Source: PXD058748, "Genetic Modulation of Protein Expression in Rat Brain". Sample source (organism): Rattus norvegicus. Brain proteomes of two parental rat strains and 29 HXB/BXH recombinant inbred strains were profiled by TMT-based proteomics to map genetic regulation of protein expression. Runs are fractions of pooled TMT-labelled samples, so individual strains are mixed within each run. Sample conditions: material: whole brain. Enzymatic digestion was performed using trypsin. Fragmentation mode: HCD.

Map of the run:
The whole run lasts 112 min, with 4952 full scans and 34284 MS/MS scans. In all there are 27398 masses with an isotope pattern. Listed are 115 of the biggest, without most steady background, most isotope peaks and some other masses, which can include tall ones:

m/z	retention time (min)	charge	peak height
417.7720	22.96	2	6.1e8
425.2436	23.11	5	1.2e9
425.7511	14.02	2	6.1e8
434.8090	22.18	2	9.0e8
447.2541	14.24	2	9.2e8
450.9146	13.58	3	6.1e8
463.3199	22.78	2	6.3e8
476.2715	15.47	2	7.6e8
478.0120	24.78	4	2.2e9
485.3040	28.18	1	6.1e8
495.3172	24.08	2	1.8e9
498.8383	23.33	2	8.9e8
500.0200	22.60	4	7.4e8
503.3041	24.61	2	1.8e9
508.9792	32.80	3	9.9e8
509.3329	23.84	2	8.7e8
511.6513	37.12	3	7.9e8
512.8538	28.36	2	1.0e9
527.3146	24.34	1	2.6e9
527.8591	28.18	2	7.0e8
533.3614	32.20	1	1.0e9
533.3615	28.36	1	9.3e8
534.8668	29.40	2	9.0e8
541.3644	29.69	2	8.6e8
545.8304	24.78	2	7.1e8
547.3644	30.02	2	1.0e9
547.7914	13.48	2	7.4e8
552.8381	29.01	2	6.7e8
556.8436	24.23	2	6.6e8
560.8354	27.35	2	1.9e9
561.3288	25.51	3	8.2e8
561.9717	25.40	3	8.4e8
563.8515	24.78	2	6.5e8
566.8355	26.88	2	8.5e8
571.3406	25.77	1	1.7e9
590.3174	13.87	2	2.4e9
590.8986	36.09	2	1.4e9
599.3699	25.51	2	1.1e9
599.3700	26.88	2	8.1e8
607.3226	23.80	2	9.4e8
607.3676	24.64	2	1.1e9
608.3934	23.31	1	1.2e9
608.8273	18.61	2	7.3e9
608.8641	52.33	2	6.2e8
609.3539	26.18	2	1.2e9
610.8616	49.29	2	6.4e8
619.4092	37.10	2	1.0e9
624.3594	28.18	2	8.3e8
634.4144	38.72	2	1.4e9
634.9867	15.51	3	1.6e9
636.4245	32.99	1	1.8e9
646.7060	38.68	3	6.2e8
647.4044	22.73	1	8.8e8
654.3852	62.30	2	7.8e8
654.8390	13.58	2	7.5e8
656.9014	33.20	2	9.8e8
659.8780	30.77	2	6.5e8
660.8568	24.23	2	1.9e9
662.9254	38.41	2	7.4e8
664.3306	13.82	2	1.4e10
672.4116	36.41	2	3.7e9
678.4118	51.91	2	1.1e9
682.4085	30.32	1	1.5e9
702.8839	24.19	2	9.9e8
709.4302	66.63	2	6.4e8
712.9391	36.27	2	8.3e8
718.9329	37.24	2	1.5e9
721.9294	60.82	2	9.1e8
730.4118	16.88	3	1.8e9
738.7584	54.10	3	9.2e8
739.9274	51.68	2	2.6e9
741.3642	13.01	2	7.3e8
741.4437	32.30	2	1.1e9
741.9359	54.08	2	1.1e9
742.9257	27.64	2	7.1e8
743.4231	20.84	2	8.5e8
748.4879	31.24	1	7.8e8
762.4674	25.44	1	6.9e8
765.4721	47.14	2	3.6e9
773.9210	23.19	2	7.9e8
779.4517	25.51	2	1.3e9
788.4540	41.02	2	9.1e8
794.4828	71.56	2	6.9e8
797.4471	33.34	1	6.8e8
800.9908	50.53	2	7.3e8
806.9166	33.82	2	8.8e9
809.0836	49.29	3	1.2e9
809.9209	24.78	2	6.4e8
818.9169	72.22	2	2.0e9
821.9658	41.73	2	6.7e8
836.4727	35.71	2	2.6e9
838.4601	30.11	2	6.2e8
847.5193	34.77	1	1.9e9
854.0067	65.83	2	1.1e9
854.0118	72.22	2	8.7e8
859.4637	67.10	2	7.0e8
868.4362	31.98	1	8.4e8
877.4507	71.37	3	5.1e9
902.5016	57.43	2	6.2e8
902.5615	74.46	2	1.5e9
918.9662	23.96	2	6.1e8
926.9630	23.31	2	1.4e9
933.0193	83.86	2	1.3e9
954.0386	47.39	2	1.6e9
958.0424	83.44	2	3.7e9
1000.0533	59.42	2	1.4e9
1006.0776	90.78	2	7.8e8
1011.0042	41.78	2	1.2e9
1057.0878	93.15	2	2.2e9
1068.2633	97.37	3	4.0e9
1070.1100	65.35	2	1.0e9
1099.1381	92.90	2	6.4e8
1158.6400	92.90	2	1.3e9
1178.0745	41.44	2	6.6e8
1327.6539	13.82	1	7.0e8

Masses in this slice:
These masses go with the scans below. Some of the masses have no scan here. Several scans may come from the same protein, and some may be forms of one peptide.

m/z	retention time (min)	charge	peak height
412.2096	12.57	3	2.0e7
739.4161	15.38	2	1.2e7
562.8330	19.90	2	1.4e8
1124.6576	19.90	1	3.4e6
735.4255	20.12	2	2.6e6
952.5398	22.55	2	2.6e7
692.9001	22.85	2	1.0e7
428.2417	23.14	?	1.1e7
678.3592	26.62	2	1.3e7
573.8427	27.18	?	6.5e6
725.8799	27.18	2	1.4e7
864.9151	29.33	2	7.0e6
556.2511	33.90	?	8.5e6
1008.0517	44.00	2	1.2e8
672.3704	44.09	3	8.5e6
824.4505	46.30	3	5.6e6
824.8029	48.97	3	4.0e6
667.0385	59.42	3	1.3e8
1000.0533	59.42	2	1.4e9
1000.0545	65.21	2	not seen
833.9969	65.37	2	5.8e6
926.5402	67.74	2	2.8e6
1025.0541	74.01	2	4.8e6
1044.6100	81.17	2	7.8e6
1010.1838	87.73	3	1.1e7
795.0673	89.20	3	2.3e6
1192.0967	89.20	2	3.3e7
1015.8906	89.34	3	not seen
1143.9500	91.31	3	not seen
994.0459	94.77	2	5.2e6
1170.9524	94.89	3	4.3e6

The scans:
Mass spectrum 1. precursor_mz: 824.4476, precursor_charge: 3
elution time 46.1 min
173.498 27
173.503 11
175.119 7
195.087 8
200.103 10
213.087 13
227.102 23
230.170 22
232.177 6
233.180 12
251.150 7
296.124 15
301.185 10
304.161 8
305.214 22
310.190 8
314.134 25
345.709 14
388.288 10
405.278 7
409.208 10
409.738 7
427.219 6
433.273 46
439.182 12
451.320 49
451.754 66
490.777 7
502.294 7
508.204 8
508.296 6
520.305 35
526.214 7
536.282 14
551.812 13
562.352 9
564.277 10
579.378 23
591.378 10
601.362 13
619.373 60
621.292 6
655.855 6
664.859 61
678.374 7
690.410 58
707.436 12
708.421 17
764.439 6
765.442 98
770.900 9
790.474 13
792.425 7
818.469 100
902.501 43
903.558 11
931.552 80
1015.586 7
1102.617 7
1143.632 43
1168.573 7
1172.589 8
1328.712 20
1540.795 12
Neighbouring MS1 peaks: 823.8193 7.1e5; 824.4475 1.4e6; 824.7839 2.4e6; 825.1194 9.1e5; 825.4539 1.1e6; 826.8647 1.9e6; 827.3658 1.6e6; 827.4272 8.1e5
Fragment matches: 451.320: y1; 579.378: y2; 708.421: y3; 765.442: y4; 902.501: y5; 451.754: y5^2+; 1015.586: y6; 508.296: y6^2+; 1102.617: y7; 551.812: y7^2+; 1328.712: y9; 664.859: y9^2+; 1540.795: y11; 770.900: y11^2+; 433.273: b1; 520.305: b2; 619.373: b3; 690.410: b4; 818.469: b5; 931.552: b6; 1143.632: b8; 562.352: y2-17; 345.709: y3-18^2+; 655.855: y9-18^2+; 502.294: b2-18; 601.362: b3-18; 405.278: a1; 591.378: a3; 790.474: a5; 903.558: a6; 195.087: int. HG; 200.103: int. AQ; 213.087: int. PD; 227.102: int. PE; 251.150: int. LH; 296.124: int. PES-18; 314.134: int. PES; 427.219: int. PESL; 439.182: int. PDPE; 526.214: int. PDPES; 564.277: int. PESLH; 305.214: intact tag
Shortlist:
#1 (tmtpro)-QSVAQLPDPESLHGEQK(tmtpro) [near certain]
From: Ubiquitin carboxyl-terminal hydrolase (Usp20, A6JU13)

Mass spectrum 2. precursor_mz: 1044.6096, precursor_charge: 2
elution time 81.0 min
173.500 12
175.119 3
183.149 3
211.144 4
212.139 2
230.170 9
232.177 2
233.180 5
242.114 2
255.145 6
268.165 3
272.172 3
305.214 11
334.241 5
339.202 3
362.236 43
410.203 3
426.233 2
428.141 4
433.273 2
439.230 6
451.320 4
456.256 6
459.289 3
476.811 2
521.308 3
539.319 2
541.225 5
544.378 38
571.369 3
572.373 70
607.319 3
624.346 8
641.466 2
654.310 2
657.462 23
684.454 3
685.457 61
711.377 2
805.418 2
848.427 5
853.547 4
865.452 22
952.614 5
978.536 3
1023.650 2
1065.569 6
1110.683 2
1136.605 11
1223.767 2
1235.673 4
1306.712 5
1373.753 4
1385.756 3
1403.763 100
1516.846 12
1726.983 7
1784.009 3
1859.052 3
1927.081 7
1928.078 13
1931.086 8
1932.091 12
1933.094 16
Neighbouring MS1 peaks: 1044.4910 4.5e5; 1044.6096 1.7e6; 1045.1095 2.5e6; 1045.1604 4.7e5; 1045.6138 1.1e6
Fragment matches: 175.119: y1; 272.172: y2; 456.256: y4; 624.346: y6; 711.377: y7; 865.452: y9; 978.536: y10; 1065.569: y11; 1136.605: y12; 1235.673: y13; 1306.712: y14; 1403.763: y15; 1516.846: y16; 1726.983: y18; 362.236: b1; 459.289: b2; 572.373: b3; 685.457: b4; 853.547: b6; 952.614: b7; 1023.650: b8; 1110.683: b9; 1223.767: b10; 255.145: y2-17; 439.230: y4-17; 607.319: y6-17; 848.427: y9-17; 1385.756: y15-18; 334.241: a1; 544.378: a3; 657.462: a4; 183.149: int. PI-28; 211.144: int. PI; 242.114: int. PGS; 268.165: int. PAV; 339.202: int. PAVA; 410.203: int. PGSPA; 426.233: int. PAVAS; 539.319: int. PAVASL; 305.214: intact tag
Shortlist:
#1 (tmtpro)-GPIIPAVASLPGSPAPSPR [near certain]
From: Formin 2 (Fmn2, A0A8I6AUE2)

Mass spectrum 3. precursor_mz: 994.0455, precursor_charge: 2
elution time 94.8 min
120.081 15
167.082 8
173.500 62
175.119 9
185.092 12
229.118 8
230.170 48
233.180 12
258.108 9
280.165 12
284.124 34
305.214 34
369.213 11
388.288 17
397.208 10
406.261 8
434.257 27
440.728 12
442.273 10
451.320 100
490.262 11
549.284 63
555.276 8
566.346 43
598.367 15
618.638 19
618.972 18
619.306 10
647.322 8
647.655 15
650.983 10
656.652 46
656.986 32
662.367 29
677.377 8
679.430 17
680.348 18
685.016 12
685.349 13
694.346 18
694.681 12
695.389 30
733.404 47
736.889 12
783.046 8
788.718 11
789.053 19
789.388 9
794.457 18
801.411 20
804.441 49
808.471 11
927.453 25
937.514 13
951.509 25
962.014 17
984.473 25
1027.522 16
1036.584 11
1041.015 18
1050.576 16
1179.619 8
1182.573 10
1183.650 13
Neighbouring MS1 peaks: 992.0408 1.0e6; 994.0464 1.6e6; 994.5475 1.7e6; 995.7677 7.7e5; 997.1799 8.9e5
Fragment matches: 451.320: y1; 566.346: y2; 679.430: y3; 808.471: y4; 937.514: y5; 1036.584: y6; 1183.650: y7; 434.257: b1; 549.284: b2; 662.367: b3; 733.404: b4; 804.441: b5; 951.509: b6; 1050.576: b7; 1179.619: b8; 406.261: a1; 120.081: imm F; 305.214: intact tag
Shortlist:
#1 (tmtpro)-EDLAAFVEELDK(tmtpro) [near certain]
From: DNA topoisomerase 2 (Top2b, A0A8I5Y7L4)

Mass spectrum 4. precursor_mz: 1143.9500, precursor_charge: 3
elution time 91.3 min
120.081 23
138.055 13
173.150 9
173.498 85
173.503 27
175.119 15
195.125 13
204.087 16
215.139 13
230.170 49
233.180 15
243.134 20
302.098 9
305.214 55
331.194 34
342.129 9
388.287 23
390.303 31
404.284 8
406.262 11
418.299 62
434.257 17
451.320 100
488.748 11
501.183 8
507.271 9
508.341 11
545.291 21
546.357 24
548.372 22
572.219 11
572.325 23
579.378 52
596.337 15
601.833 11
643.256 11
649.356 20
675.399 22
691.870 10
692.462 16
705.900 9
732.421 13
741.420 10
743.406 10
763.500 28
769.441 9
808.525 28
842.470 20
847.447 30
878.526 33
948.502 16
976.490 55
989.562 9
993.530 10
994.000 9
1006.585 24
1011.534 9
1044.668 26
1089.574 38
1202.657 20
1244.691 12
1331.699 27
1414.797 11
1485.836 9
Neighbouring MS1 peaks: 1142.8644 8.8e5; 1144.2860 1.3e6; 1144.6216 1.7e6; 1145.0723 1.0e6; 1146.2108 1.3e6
Fragment matches: 451.320: y1; 579.378: y2; 692.462: y3; 763.500: y4; 878.526: y5; 1006.585: y6; 572.325: y7^2+; 1244.691: y8; 1414.797: y10; 1485.836: y11; 993.530: y16^2+; 418.299: b1; 546.357: b2; 675.399: b3; 732.421: b4; 847.447: b5; 976.490: b6; 1089.574: b7; 1202.657: b8; 1331.699: b9; 989.562: y6-17; 390.303: a1; 948.502: a6; 215.139: int. LT; 243.134: int. EI; 302.098: int. EGD; 305.214: intact tag
Shortlist:
#1 (tmtpro)-LQEGDEILELNGESIAGLTHQDALQK(tmtpro) [near certain]
From: Pro-interleukin-16 (Il16, A0A8I6AF93)

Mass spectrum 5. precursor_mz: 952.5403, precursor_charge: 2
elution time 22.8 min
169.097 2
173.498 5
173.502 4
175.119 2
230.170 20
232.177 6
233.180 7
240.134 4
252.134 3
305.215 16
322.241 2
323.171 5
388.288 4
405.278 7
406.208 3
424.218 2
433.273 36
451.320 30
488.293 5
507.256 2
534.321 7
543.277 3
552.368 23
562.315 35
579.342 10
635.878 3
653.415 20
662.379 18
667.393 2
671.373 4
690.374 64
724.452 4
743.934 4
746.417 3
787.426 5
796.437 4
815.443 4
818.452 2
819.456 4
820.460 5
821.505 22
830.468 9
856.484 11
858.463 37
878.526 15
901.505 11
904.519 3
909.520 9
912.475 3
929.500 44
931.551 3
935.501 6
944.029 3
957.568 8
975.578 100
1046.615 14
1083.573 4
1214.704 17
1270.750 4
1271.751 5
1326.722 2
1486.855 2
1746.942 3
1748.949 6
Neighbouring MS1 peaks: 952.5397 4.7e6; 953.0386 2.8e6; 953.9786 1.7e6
Fragment matches: 451.320: y1; 552.368: y2; 653.415: y3; 724.452: y4; 821.505: y5; 878.526: y6; 975.578: y7; 488.293: y7^2+; 1046.615: y8; 1214.704: y10; 433.273: b1; 562.315: b2; 690.374: b3; 787.426: b4; 858.463: b5; 929.500: b6; 1083.573: b8; 957.568: y7-18; 912.475: b6-17; 405.278: a1; 534.321: a2; 662.379: a3; 830.468: a5; 901.505: a6; 944.029: precursor-17^2+; 169.097: int. PA; 240.134: int. PAA; 252.134: int. PGP; 323.171: int. APGP; 424.218: int. PGPAT; 305.215: intact tag
Shortlist:
#1 (tmtpro)-QEQPAAPGPATTK(tmtpro) [near certain]
From: Cell cycle exit and neuronal differentiation protein 1 (Cend1, Q5FVI4)

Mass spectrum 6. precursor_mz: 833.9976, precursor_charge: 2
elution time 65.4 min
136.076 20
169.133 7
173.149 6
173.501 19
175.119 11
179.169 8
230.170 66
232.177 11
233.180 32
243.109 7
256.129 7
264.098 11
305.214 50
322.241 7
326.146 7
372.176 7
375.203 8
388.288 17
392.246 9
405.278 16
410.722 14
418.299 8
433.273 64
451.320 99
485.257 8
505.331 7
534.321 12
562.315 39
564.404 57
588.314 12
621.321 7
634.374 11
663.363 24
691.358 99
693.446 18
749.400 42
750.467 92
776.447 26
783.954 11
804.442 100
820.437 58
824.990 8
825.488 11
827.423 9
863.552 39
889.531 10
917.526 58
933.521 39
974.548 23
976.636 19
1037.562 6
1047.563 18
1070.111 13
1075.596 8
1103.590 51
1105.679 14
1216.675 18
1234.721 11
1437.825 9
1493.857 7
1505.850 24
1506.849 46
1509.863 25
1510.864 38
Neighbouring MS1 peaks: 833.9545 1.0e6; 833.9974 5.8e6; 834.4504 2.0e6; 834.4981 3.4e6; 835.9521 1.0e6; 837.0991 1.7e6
Fragment matches: 451.320: y1; 564.404: y2; 693.446: y3; 750.467: y4; 863.552: y5; 976.636: y6; 1105.679: y7; 1234.721: y8; 433.273: b1; 562.315: b2; 691.358: b3; 804.442: b4; 917.526: b5; 974.548: b6; 1103.590: b7; 1216.675: b8; 405.278: a1; 534.321: a2; 663.363: a3; 776.447: a4; 889.531: a5; 1075.596: a7; 824.990: precursor-18^2+; 825.488: precursor-17^2+; 372.176: int. EEL; 485.257: int. EELL; 305.214: intact tag
Shortlist:
#1 (tmtpro)-QEELLGELK(tmtpro) [near certain]
From: URI1, prefoldin-like chaperone (Uri1, A0ABK0M3M5)

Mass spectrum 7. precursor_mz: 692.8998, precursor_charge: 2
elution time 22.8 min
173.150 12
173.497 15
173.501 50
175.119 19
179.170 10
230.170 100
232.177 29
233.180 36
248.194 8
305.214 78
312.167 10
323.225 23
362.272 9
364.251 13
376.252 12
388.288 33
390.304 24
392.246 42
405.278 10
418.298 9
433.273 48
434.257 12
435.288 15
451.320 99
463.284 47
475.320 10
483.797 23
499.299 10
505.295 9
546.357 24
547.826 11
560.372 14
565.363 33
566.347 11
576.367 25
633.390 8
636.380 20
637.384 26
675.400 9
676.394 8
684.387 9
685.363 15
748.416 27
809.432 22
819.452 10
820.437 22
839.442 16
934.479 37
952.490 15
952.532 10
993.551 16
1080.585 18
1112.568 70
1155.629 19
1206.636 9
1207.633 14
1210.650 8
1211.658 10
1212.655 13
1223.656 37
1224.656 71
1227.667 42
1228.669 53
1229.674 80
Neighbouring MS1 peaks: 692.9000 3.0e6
Fragment matches: 451.320: y1; 566.347: y2; 637.384: y3; 839.442: y5; 952.532: y6; 433.273: b1; 546.357: b2; 633.390: b3; 748.416: b4; 819.452: b5; 934.479: b6; 405.278: a1; 684.387: precursor-17^2+; 305.214: intact tag
Shortlist:
#1 (tmtpro)-QLSDADK(tmtpro) [near certain]
From: TIAM Rac1 associated GEF 1 (Tiam1, A0ABK0LCY7)

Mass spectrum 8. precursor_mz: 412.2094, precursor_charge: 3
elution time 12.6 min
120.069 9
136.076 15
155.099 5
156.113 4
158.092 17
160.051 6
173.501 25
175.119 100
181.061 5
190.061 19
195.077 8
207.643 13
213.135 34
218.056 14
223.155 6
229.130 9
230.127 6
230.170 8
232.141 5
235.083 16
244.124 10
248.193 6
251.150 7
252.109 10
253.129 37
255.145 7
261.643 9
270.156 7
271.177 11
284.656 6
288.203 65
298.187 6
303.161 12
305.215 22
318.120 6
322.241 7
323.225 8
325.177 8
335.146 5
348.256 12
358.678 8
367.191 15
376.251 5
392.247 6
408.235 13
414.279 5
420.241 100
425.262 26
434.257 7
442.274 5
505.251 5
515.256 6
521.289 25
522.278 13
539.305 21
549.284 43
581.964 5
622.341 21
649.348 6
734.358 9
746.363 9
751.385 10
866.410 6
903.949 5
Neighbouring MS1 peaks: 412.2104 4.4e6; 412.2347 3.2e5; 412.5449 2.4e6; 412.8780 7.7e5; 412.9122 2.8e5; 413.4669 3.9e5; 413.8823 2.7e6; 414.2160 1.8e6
Fragment matches: 175.119: y1; 288.203: y2; 425.262: y3; 213.135: y3^2+; 539.305: y4; 270.156: y4^2+; 420.241: b1; 549.284: b2; 158.092: y1-17; 271.177: y2-17; 408.235: y3-17; 522.278: y4-17; 261.643: y4-17^2+; 622.341: y5-64; 751.385: y6-64; 746.363: b4-64; 392.247: a1; 521.289: a2; 223.155: int. HL-28; 251.150: int. HL; 252.109: int. NH; 305.215: intact tag
Shortlist:
#1 (tmtpro)-DEM(ox)NHLR [near certain]
From: Choline/ethanolamine kinase (Chkb, O54783)

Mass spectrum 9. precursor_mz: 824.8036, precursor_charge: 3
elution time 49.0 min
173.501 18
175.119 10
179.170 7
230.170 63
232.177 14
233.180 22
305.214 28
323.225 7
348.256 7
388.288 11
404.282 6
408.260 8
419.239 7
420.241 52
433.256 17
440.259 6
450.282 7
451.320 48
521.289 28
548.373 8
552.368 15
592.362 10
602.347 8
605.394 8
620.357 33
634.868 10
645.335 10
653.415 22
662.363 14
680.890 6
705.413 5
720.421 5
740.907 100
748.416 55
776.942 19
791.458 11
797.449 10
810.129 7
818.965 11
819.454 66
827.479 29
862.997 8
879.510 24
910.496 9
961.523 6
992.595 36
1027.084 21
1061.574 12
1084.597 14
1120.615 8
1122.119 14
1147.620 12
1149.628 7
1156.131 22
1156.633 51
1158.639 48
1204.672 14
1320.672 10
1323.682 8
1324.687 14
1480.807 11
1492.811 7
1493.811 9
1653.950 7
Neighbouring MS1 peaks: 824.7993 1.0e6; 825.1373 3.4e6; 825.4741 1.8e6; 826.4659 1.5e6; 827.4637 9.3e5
Fragment matches: 451.320: y1; 552.368: y2; 653.415: y3; 879.510: y5; 440.259: y5^2+; 992.595: y6; 1204.672: y8; 680.890: y9^2+; 1653.950: y12; 827.479: y12^2+; 862.997: y13^2+; 1027.084: y16^2+; 420.241: b1; 521.289: b2; 620.357: b3; 748.416: b4; 819.454: b5; 634.868: b9^2+; 1480.807: b11; 740.907: b11^2+; 797.449: b12^2+; 910.496: b14^2+; 818.965: y12-17^2+; 602.347: b3-18; 592.362: a3; 720.421: a4; 791.458: a5; 450.282: int. PPVR; 662.363: int. PPVRPD; 305.214: intact tag
Shortlist:
#1 (tmtpro)-DTVQAPPVRPDLPETTK(tmtpro) [near certain]
From: Formin 2 (Fmn2, A0A8I6AUE2)

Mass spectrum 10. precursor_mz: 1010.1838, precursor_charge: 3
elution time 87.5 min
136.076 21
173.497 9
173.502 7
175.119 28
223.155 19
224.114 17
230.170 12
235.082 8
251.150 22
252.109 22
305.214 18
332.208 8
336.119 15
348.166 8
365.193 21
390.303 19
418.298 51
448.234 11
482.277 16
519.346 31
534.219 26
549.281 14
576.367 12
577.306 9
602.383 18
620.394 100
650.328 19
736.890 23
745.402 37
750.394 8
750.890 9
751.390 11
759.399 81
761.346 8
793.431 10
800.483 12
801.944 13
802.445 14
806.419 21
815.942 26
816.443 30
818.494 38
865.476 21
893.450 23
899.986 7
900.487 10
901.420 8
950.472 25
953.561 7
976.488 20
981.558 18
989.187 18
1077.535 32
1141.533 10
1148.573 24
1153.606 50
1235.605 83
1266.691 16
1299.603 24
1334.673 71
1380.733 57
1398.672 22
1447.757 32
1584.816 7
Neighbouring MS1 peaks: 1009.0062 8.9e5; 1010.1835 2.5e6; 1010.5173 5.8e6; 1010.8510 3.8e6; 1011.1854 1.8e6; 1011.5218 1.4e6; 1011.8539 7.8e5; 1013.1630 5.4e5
Fragment matches: 175.119: y1; 448.234: y3; 549.281: y4; 650.328: y5; 806.419: y7; 893.450: y8; 1141.533: y10; 1299.603: y12; 1398.672: y13; 418.298: b1; 519.346: b2; 620.394: b3; 818.494: b5; 981.558: b6; 1153.606: b8; 1266.691: b9; 1380.733: b10; 759.399: b11^2+; 815.942: b12^2+; 865.476: b13^2+; 976.488: y9-64; 1077.535: y10-64; 1148.573: y11-64; 1235.605: y12-64; 1334.673: y13-64; 1447.757: y14-64; 1584.816: y15-64; 602.383: b3-18; 800.483: b5-18; 750.394: b11-18^2+; 750.890: b11-17^2+; 899.986: b14-18^2+; 390.303: a1; 953.561: a6; 223.155: int. HL-28; 224.114: int. NH-28; 251.150: int. HL; 252.109: int. NH; 336.119: int. YGD; 365.193: int. LNH; 534.219: int. PTYGD; 136.076: imm Y; 305.214: intact tag; 751.390: b11-17^2+ M+1; 816.443: b12^2+ M+1; 900.487: b14-18^2+ M+1
Shortlist:
#1 (tmtpro)-LTTPTYGDLNHLVSATM(ox)SGVTTC(cam)LR [near certain]
From: Tubulin beta-5 chain (Tubb5, P69897) (or a close relative)

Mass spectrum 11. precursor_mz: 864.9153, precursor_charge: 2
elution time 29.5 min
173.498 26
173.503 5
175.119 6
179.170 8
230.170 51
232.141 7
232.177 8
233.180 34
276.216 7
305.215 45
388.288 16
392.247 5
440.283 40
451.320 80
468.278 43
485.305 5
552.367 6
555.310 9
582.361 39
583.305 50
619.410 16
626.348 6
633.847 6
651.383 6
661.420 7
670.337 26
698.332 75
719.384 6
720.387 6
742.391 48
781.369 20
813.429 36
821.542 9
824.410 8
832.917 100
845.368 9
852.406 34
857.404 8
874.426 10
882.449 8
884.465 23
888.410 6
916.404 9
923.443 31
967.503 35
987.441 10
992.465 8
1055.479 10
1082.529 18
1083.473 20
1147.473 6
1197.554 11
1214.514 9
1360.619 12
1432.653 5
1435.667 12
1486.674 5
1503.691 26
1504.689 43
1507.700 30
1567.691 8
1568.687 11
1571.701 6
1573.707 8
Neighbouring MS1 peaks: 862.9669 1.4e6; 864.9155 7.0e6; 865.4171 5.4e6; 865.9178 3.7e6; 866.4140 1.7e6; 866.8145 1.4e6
Fragment matches: 451.320: y1; 582.361: y2; 742.391: y3; 813.429: y4; 884.465: y5; 468.278: b1; 583.305: b2; 698.332: b3; 845.368: b4; 916.404: b5; 987.441: b6; 1147.473: b7; 967.503: y6-64; 1082.529: y7-64; 1197.554: y8-64; 781.369: b4-64; 852.406: b5-64; 923.443: b6-64; 1083.473: b7-64; 1214.514: b8-64; 440.283: a1; 555.310: a2; 670.337: a3; 888.410: a5; 832.917: precursor-64^2+; 305.215: intact tag
Shortlist:
#1 (tmtpro)-YDDM(ox)AAC(cam)MK(tmtpro) [near certain]
From: 14-3-3 protein zeta/delta (Ywhaz, P63102)

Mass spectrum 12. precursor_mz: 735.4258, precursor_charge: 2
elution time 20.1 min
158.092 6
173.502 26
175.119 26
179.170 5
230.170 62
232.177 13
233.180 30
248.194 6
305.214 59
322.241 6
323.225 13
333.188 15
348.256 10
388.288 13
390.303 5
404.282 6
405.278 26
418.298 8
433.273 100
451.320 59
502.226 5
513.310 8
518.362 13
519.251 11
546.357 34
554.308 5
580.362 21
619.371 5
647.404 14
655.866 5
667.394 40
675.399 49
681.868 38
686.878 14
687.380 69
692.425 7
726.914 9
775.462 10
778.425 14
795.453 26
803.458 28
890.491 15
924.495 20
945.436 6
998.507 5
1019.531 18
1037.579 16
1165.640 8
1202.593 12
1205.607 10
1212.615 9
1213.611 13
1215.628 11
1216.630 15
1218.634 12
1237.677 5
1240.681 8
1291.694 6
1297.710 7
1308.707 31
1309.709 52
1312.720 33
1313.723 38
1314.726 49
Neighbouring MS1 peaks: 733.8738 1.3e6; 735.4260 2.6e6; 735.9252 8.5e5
Fragment matches: 451.320: y1; 580.362: y2; 667.394: y3; 795.453: y4; 924.495: y5; 1037.579: y6; 433.273: b1; 546.357: b2; 675.399: b3; 803.458: b4; 890.491: b5; 1019.531: b6; 778.425: y4-17; 405.278: a1; 518.362: a2; 647.404: a3; 775.462: a4; 726.914: precursor-17^2+; 305.214: intact tag
Shortlist:
#1 (tmtpro)-QLEQSEK(tmtpro) [near certain]
From: Protein RUFY3 (Rufy3, Q5FVJ0)

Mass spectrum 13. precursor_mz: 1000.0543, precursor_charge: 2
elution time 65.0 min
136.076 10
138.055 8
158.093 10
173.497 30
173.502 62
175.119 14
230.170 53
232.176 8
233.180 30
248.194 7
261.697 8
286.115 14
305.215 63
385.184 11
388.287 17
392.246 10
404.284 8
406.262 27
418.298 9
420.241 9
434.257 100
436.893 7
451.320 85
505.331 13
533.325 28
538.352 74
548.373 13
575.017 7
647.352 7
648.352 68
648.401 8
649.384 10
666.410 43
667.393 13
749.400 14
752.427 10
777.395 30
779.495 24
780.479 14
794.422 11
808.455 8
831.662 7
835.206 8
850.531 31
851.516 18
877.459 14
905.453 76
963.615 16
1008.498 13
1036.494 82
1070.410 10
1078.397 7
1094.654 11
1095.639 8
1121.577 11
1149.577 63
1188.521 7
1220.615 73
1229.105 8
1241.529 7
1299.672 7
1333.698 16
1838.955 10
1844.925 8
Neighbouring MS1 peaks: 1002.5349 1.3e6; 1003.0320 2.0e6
Fragment matches: 451.320: y1; 538.352: y2; 666.410: y3; 779.495: y4; 850.531: y5; 963.615: y6; 1094.654: y7; 434.257: b1; 533.325: b2; 648.352: b3; 777.395: b4; 905.453: b5; 1036.494: b6; 1149.577: b7; 1220.615: b8; 1333.698: b9; 648.401: y3-18; 649.384: y3-17; 406.262: a1; 505.331: a2; 749.400: a4; 877.459: a5; 1008.498: a6; 1121.577: a7; 305.215: intact tag
Shortlist:
#1 (tmtpro)-EVDEQMLAIQSK(tmtpro) [near certain]
From: Tubulin beta-3 chain (Tubb3, Q4QRB4)

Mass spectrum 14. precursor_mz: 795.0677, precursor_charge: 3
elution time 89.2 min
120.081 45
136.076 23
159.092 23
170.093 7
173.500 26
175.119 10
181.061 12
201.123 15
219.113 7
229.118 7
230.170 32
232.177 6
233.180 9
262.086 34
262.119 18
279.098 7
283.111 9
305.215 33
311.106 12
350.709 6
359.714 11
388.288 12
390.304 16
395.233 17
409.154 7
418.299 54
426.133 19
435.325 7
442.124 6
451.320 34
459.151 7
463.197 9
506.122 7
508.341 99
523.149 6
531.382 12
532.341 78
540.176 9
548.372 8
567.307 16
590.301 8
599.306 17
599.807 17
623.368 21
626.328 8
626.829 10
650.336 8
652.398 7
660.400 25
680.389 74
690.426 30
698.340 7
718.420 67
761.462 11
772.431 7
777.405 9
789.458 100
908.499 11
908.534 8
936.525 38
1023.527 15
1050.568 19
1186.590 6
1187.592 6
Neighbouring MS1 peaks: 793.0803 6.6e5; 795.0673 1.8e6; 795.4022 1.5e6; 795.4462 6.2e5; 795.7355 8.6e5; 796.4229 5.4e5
Fragment matches: 451.320: y1; 508.341: y2; 623.368: y3; 680.389: y4; 908.499: y6; 1023.527: y7; 1186.590: y8; 418.299: b1; 532.341: b2; 718.420: b3; 789.458: b4; 936.525: b5; 1050.568: b6; 777.405: y5-18; 772.431: b4-17; 390.304: a1; 690.426: a3; 761.462: a4; 908.534: a5; 201.123: int. DL-28; 219.113: int. AF; 229.118: int. DL; 262.086: int. NM(ox); 262.119: int. FN; 279.098: int. YD; 283.111: int. M(ox)Y-28; 311.106: int. M(ox)Y; 409.154: int. FNM(ox); 426.133: int. M(ox)YD; 540.176: int. NM(ox)YD; 120.081: imm F; 136.076: imm Y; 159.092: imm W; 305.215: intact tag; 1187.592: y8 M+1
Shortlist:
#1 (tmtpro)-LNWAFNM(ox)YDLDGDGK(tmtpro) [near certain]
From: Visinin-like protein 1 (Vsnl1, P62762)

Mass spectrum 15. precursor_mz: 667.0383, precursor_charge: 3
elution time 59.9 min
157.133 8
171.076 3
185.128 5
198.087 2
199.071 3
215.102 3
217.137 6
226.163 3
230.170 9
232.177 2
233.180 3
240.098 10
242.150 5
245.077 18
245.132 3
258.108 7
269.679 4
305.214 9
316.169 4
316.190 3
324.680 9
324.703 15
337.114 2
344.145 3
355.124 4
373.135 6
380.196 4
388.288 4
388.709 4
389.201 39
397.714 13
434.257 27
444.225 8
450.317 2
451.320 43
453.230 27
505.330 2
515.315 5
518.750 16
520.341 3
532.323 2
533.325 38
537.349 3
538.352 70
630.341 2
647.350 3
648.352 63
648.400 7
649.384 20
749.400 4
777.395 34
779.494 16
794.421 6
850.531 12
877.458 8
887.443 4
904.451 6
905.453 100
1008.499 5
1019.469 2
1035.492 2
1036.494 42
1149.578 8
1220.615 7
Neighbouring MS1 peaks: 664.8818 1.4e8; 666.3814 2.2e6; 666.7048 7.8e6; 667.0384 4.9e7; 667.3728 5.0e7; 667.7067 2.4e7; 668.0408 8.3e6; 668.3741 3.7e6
The same neutral mass as scan 13, at another charge, but 5 min earlier. Shared peaks include that scan's b5, b6, b7, b8, y1, y2, y4 and y5.
Fragment matches: 451.320: y1; 226.163: y1^2+; 538.352: y2; 269.679: y2^2+; 779.494: y4; 850.531: y5; 434.257: b1; 533.325: b2; 648.352: b3; 777.395: b4; 905.453: b5; 1036.494: b6; 1149.578: b7; 1220.615: b8; 520.341: y2-18; 648.400: y3-18; 649.384: y3-17; 324.703: y3-18^2+; 515.315: b2-18; 630.341: b3-18; 887.443: b5-18; 1019.469: b6-17; 505.330: a2; 749.400: a4; 877.458: a5; 1008.499: a6; 157.133: int. LA-28; 185.128: int. LA; 215.102: int. VD; 217.137: int. ML-28; 240.098: int. EQ-18; 242.150: int. IQ; 245.077: int. DE; 245.132: int. ML; 258.108: int. EQ; 316.169: int. MLA; 344.145: int. VDE; 355.124: int. DEQ-18; 373.135: int. DEQ; 444.225: int. QMLA; 305.214: intact tag
Shortlist:
#1 (tmtpro)-EVDEQMLAIQSK(tmtpro) [near certain]
From: Tubulin beta-3 chain (Tubb3, Q4QRB4)

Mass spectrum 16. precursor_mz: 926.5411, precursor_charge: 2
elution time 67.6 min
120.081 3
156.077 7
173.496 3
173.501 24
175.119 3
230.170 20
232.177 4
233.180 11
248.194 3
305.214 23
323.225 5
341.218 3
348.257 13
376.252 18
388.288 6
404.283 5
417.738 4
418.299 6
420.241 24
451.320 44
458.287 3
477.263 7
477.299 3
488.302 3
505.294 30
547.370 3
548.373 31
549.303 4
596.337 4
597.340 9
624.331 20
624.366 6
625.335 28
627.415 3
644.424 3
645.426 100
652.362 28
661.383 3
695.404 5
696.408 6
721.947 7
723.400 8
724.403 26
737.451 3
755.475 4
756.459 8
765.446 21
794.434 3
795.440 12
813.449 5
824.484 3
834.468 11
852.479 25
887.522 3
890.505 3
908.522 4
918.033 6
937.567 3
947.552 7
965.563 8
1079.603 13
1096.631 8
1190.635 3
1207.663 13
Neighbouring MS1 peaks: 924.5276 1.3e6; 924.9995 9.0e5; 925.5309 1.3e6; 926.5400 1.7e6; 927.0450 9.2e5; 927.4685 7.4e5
Fragment matches: 451.320: y1; 548.373: y2; 645.426: y3; 887.522: y5; 376.252: b1; 505.294: b2; 652.362: b3; 765.446: b4; 852.479: b5; 965.563: b6; 1079.603: b7; 1207.663: b8; 627.415: y3-18; 755.475: y4-18; 756.459: y4-17; 834.468: b5-18; 947.552: b6-18; 1190.635: b8-17; 348.257: a1; 477.299: a2; 624.366: a3; 737.451: a4; 824.484: a5; 937.567: a6; 918.033: precursor-17^2+; 120.081: imm F; 305.214: intact tag
Shortlist:
#1 (tmtpro)-AEFLSLNQPPK(tmtpro) [near certain]
From: Inactive phospholipid phosphatase 7 (Plpp7, Q5FVJ3)

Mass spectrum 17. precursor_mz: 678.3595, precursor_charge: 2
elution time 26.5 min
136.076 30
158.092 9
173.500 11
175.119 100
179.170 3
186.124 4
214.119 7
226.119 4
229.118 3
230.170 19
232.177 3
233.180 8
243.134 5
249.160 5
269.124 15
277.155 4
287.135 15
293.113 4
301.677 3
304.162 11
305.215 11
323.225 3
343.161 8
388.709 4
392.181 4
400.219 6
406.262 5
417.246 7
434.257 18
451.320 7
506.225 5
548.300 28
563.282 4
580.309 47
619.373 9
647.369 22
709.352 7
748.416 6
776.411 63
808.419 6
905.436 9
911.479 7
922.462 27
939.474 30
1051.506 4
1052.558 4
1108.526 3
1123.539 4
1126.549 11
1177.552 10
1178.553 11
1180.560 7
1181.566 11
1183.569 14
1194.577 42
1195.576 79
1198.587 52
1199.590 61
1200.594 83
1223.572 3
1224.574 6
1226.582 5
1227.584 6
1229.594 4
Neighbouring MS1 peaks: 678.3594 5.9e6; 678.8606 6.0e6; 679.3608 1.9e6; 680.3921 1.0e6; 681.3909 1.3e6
Fragment matches: 175.119: y1; 304.162: y2; 417.246: y3; 580.309: y4; 709.352: y5; 808.419: y6; 922.462: y7; 434.257: b1; 548.300: b2; 647.369: b3; 776.411: b4; 939.474: b5; 1052.558: b6; 158.092: y1-17; 287.135: y2-17; 400.219: y3-17; 563.282: y4-17; 905.436: y7-17; 406.262: a1; 619.373: a3; 748.416: a4; 911.479: a5; 186.124: int. NV-28; 214.119: int. NV; 229.118: int. VE; 243.134: int. IE; 249.160: int. YI-28; 277.155: int. YI; 293.113: int. EY; 343.161: int. NVE; 392.181: int. VEY; 506.225: int. NVEY; 136.076: imm Y; 305.215: intact tag
Shortlist:
#1 (tmtpro)-ENVEYIER [near certain]
From: Zinc finger Ran-binding domain-containing protein 2 (Zranb2, O35986)

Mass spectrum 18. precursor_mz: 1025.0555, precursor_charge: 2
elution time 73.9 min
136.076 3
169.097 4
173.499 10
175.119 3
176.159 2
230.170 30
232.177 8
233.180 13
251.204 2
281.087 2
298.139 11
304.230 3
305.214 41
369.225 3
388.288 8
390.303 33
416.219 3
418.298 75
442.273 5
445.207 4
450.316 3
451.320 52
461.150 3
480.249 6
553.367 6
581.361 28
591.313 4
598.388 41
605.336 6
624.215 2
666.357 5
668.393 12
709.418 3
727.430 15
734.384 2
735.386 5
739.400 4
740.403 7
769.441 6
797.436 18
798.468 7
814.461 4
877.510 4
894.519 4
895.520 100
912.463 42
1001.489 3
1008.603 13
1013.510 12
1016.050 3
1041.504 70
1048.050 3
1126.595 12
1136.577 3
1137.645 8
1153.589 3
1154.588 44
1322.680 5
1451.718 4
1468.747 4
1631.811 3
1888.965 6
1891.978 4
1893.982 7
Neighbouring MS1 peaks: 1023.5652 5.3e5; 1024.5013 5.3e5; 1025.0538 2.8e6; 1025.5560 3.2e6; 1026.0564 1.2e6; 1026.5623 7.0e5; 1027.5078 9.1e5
Fragment matches: 451.320: y1; 598.388: y2; 727.430: y3; 798.468: y4; 895.520: y5; 1008.603: y6; 1137.645: y7; 1468.747: y10; 1631.811: y11; 418.298: b1; 581.361: b2; 668.393: b3; 797.436: b4; 912.463: b5; 1041.504: b6; 1154.588: b7; 1322.680: b9; 1451.718: b10; 709.418: y3-18; 877.510: y5-18; 1136.577: b7-18; 390.303: a1; 553.367: a2; 769.441: a4; 1013.510: a6; 1126.595: a7; 1016.050: precursor-18^2+; 169.097: int. PA; 298.139: int. PAE; 445.207: int. PAEF; 461.150: int. SEDE; 136.076: imm Y; 305.214: intact tag
Shortlist:
#1 (tmtpro)-LYSEDELPAEFK(tmtpro) [near certain]
From: RCG39041, isoform CRA_b (rCG_39041, A6JY07)

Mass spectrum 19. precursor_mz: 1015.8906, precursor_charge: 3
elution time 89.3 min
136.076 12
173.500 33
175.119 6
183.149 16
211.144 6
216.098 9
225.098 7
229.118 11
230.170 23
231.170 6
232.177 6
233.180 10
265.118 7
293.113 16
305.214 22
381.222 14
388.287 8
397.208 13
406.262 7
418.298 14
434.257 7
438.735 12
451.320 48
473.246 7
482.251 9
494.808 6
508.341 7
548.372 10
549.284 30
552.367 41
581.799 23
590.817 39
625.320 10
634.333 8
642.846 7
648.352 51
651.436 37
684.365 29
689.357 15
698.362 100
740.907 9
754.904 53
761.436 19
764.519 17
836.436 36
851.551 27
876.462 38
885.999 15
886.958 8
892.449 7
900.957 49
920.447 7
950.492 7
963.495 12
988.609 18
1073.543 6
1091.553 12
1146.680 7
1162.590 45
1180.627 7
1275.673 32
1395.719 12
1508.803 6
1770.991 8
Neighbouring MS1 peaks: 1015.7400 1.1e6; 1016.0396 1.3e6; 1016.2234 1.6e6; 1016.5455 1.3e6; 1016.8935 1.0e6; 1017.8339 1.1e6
Fragment matches: 451.320: y1; 552.367: y2; 651.436: y3; 764.519: y4; 851.551: y5; 988.609: y6; 494.808: y6^2+; 1146.680: y8; 1770.991: y14; 885.999: y14^2+; 434.257: b1; 549.284: b2; 648.352: b3; 761.436: b4; 876.462: b5; 963.495: b6; 1091.553: b7; 1162.590: b8; 1275.673: b9; 1073.543: b7-18; 406.262: a1; 183.149: int. LP-28; 211.144: int. LP; 216.098: int. SQ; 225.098: int. HS; 229.118: int. LD; 397.208: int. PIGE; 625.320: int. PIGELD; 305.214: intact tag
Shortlist:
#1 (tmtpro)-EDVLDSQALPIGELDSAHSIVTK(tmtpro) [near certain]
From: Formin 2 (Fmn2, A0A8I6AUE2)

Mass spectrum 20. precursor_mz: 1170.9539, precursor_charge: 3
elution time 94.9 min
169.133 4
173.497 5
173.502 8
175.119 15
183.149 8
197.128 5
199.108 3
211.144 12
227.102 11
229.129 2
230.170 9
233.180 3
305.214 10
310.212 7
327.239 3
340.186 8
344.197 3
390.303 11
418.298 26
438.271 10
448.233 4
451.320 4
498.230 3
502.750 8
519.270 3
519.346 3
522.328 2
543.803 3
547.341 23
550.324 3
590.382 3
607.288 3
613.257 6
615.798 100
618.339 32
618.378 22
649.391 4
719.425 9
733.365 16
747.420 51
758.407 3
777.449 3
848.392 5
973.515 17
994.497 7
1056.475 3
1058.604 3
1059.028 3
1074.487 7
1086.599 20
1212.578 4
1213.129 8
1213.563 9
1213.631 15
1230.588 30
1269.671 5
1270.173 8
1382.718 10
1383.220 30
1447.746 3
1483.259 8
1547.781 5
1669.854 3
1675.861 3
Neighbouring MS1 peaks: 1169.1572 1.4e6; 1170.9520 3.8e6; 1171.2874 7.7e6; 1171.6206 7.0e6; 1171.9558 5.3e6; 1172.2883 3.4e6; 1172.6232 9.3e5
Fragment matches: 175.119: y1; 448.233: y4; 519.270: y5; 618.339: y6; 733.365: y7; 848.392: y8; 502.750: y9^2+; 1230.588: y11; 615.798: y11^2+; 994.497: y18^2+; 1213.129: y22^2+; 1269.671: y23^2+; 1382.718: y25^2+; 418.298: b1; 547.341: b2; 618.378: b3; 747.420: b4; 973.515: b6; 1086.599: b7; 229.129: y2-17; 1212.578: y11-18; 1213.563: y11-17; 607.288: y11-17^2+; 390.303: a1; 519.346: a2; 590.382: a3; 719.425: a4; 1058.604: a7; 169.133: int. PV-28; 183.149: int. LP-28; 197.128: int. PV; 199.108: int. EP-28; 211.144: int. LP; 227.102: int. EP; 310.212: int. PLV; 340.186: int. PEL; 344.197: int. PVF; 438.271: int. PLVQ; 498.230: int. DPER; 550.324: int. PELPL; 613.257: int. PERDD; 649.391: int. PELPLV; 305.214: intact tag; 1213.631: y22^2+ M+1; 1270.173: y23^2+ M+1; 1383.220: y25^2+ M+1
Shortlist:
#1 (tmtpro)-LEAEPELPLVQPVFVTVDPERDDVAAMAR [near certain]
From: Thymidine phosphorylase (Sco2, A0A8I5ZWG1)

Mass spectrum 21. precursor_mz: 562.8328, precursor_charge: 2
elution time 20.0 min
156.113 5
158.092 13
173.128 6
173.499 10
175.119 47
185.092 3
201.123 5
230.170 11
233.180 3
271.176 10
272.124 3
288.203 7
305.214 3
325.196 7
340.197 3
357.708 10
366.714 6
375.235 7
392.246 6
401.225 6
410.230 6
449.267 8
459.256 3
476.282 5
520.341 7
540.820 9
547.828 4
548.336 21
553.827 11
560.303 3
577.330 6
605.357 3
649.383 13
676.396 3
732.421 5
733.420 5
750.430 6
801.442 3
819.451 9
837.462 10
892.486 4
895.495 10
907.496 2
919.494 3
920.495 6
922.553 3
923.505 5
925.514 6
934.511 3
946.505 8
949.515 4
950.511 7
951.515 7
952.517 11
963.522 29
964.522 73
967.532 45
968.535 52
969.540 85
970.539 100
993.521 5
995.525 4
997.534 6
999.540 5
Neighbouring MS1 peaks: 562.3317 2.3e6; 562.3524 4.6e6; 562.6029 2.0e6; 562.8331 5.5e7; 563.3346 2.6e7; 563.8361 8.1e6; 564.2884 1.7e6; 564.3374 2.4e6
Fragment matches: 175.119: y1; 288.203: y2; 375.235: y3; 476.282: y4; 577.330: y5; 676.396: y6; 733.420: y7; 392.246: b1; 449.267: b2; 548.336: b3; 649.383: b4; 750.430: b5; 837.462: b6; 158.092: y1-17; 271.176: y2-17; 459.256: y4-17; 560.303: y5-17; 732.421: b5-18; 819.451: b6-18; 520.341: a3; 553.827: precursor-18^2+; 305.214: intact tag
Shortlist:
#1 (tmtpro)-SGVTTSLR [near certain]
From: Tubulin beta-3 chain (Tubb3, Q4QRB4)

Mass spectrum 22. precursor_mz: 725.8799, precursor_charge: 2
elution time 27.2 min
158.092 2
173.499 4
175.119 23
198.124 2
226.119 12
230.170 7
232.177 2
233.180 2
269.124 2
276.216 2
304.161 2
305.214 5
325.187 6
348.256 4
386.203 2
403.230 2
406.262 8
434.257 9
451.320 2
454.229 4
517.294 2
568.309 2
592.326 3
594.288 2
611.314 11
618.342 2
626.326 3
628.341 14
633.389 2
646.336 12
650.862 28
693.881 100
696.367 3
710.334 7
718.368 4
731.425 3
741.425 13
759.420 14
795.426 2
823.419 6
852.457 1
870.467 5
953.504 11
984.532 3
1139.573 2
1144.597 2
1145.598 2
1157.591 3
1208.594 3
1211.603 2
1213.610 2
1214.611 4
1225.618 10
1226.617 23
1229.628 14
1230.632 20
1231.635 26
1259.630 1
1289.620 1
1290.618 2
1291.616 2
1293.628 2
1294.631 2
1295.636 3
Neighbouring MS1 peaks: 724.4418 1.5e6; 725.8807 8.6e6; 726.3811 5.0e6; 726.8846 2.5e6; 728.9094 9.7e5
Fragment matches: 175.119: y1; 304.161: y2; 403.230: y3; 628.341: y5; 741.425: y6; 870.467: y7; 434.257: b1; 710.334: b3; 823.419: b4; 158.092: y1-17; 386.203: y3-17; 611.314: y5-17; 852.457: y7-18; 953.504: y8-64; 517.294: b2-64; 646.336: b3-64; 759.420: b4-64; 984.532: b6-64; 406.262: a1; 795.426: a4; 693.881: precursor-64^2+; 325.187: int. PQV; 454.229: int. PQVE; 305.214: intact tag
Shortlist:
#1 (tmtpro)-EM(ox)EIPQVER [near certain]
From: Major facilitator superfamily domain-containing protein 6 (Mfsd6, A6INV8)

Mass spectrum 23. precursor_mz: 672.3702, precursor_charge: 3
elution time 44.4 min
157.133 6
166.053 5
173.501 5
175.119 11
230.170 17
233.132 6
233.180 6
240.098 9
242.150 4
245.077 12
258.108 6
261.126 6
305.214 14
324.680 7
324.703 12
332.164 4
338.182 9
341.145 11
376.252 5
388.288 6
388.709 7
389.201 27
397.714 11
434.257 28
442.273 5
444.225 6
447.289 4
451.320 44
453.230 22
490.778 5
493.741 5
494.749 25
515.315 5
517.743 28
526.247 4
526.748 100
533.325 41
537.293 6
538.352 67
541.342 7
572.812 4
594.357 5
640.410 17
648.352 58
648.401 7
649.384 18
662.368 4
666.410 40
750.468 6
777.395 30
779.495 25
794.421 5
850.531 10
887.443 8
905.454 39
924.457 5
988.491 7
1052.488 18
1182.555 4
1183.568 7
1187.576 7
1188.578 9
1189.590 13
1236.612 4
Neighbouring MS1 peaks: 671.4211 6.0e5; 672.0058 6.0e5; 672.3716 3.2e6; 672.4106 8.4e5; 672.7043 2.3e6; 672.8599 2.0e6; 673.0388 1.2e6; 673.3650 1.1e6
Against scan 13, the neutral mass is about 15.99 Da heavier. Shared peaks include that scan's b3, b4, b5, y1, y2, y3, y4 and y5. Shifted by that mass: that scan's b6 to 1052.488, b8 to 1236.612.
Fragment matches: 451.320: y1; 538.352: y2; 666.410: y3; 779.495: y4; 850.531: y5; 434.257: b1; 533.325: b2; 648.352: b3; 777.395: b4; 905.454: b5; 1052.488: b6; 1236.612: b8; 648.401: y3-18; 649.384: y3-17; 324.703: y3-18^2+; 515.315: b2-18; 887.443: b5-18; 988.491: b6-64; 233.132: int. M(ox)L-28; 240.098: int. EQ-18; 242.150: int. IQ; 245.077: int. DE; 258.108: int. EQ; 261.126: int. M(ox)L; 332.164: int. M(ox)LA; 305.214: intact tag
Shortlist:
#1 (tmtpro)-EVDEQM(ox)LAIQSK(tmtpro) [near certain]
From: Tubulin beta-3 chain (Tubb3, Q4QRB4)

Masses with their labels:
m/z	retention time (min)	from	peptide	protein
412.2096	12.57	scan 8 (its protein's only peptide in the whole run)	(tmtpro)-DEM(ox)NHLR	Chkb (rests on one peptide)
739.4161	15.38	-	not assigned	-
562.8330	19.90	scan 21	(tmtpro)-SGVTTSLR	Tubb3
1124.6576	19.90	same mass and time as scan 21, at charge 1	(tmtpro)-SGVTTSLR	Tubb3
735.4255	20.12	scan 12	(tmtpro)-QLEQSEK(tmtpro)	Rufy3
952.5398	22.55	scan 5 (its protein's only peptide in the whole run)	(tmtpro)-QEQPAAPGPATTK(tmtpro)	Cend1 (rests on one peptide)
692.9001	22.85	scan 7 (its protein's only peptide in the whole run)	(tmtpro)-QLSDADK(tmtpro)	Tiam1 (rests on one peptide)
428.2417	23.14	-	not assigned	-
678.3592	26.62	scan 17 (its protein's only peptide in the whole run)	(tmtpro)-ENVEYIER	Zranb2 (rests on one peptide)
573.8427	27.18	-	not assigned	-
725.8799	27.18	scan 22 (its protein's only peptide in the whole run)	(tmtpro)-EM(ox)EIPQVER	Mfsd6 (rests on one peptide)
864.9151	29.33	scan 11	(tmtpro)-YDDM(ox)AAC(cam)MK(tmtpro)	Ywhaz
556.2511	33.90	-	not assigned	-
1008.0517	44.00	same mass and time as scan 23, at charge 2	(tmtpro)-EVDEQM(ox)LAIQSK(tmtpro)	Tubb3
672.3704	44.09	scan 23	(tmtpro)-EVDEQM(ox)LAIQSK(tmtpro)	Tubb3
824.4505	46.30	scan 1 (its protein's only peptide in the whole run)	(tmtpro)-QSVAQLPDPESLHGEQK(tmtpro)	Usp20 (rests on one peptide)
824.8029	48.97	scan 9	(tmtpro)-DTVQAPPVRPDLPETTK(tmtpro)	Fmn2
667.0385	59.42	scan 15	(tmtpro)-EVDEQMLAIQSK(tmtpro)	Tubb3
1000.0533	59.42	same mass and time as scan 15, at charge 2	(tmtpro)-EVDEQMLAIQSK(tmtpro)	Tubb3
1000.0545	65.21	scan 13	(tmtpro)-EVDEQMLAIQSK(tmtpro)	Tubb3
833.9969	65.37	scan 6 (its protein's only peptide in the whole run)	(tmtpro)-QEELLGELK(tmtpro)	Uri1 (rests on one peptide)
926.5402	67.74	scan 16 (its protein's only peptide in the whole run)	(tmtpro)-AEFLSLNQPPK(tmtpro)	Plpp7 (rests on one peptide)
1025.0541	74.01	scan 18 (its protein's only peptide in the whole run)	(tmtpro)-LYSEDELPAEFK(tmtpro)	RCG39041, isoform CRA_b (A6JY07) (rests on one peptide)
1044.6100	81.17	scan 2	(tmtpro)-GPIIPAVASLPGSPAPSPR	Fmn2
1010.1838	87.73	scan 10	(tmtpro)-LTTPTYGDLNHLVSATM(ox)SGVTTC(cam)LR	Tubb5 (or a close relative)
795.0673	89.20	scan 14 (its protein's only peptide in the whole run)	(tmtpro)-LNWAFNM(ox)YDLDGDGK(tmtpro)	Vsnl1 (rests on one peptide)
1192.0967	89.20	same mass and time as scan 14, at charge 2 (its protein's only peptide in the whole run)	(tmtpro)-LNWAFNM(ox)YDLDGDGK(tmtpro)	Vsnl1 (rests on one peptide)
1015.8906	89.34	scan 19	(tmtpro)-EDVLDSQALPIGELDSAHSIVTK(tmtpro)	Fmn2
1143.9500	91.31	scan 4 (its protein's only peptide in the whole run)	(tmtpro)-LQEGDEILELNGESIAGLTHQDALQK(tmtpro)	Il16 (rests on one peptide)
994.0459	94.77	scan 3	(tmtpro)-EDLAAFVEELDK(tmtpro)	Top2b
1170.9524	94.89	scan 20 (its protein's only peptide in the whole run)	(tmtpro)-LEAEPELPLVQPVFVTVDPERDDVAAMAR	Sco2 (rests on one peptide)

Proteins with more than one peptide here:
- Scans 2, 9 and 19: 3 peptides of Formin 2 (Fmn2, A0A8I6AUE2). These scans cover residues 93-115, 252-268 and 372-390 of its 1592 residues.
- Scans 13, 15, 21 and 23: 2 peptides of Tubulin beta-3 chain (Tubb3, Q4QRB4). These scans cover residues 234-241 and 325-336 of its 450 residues.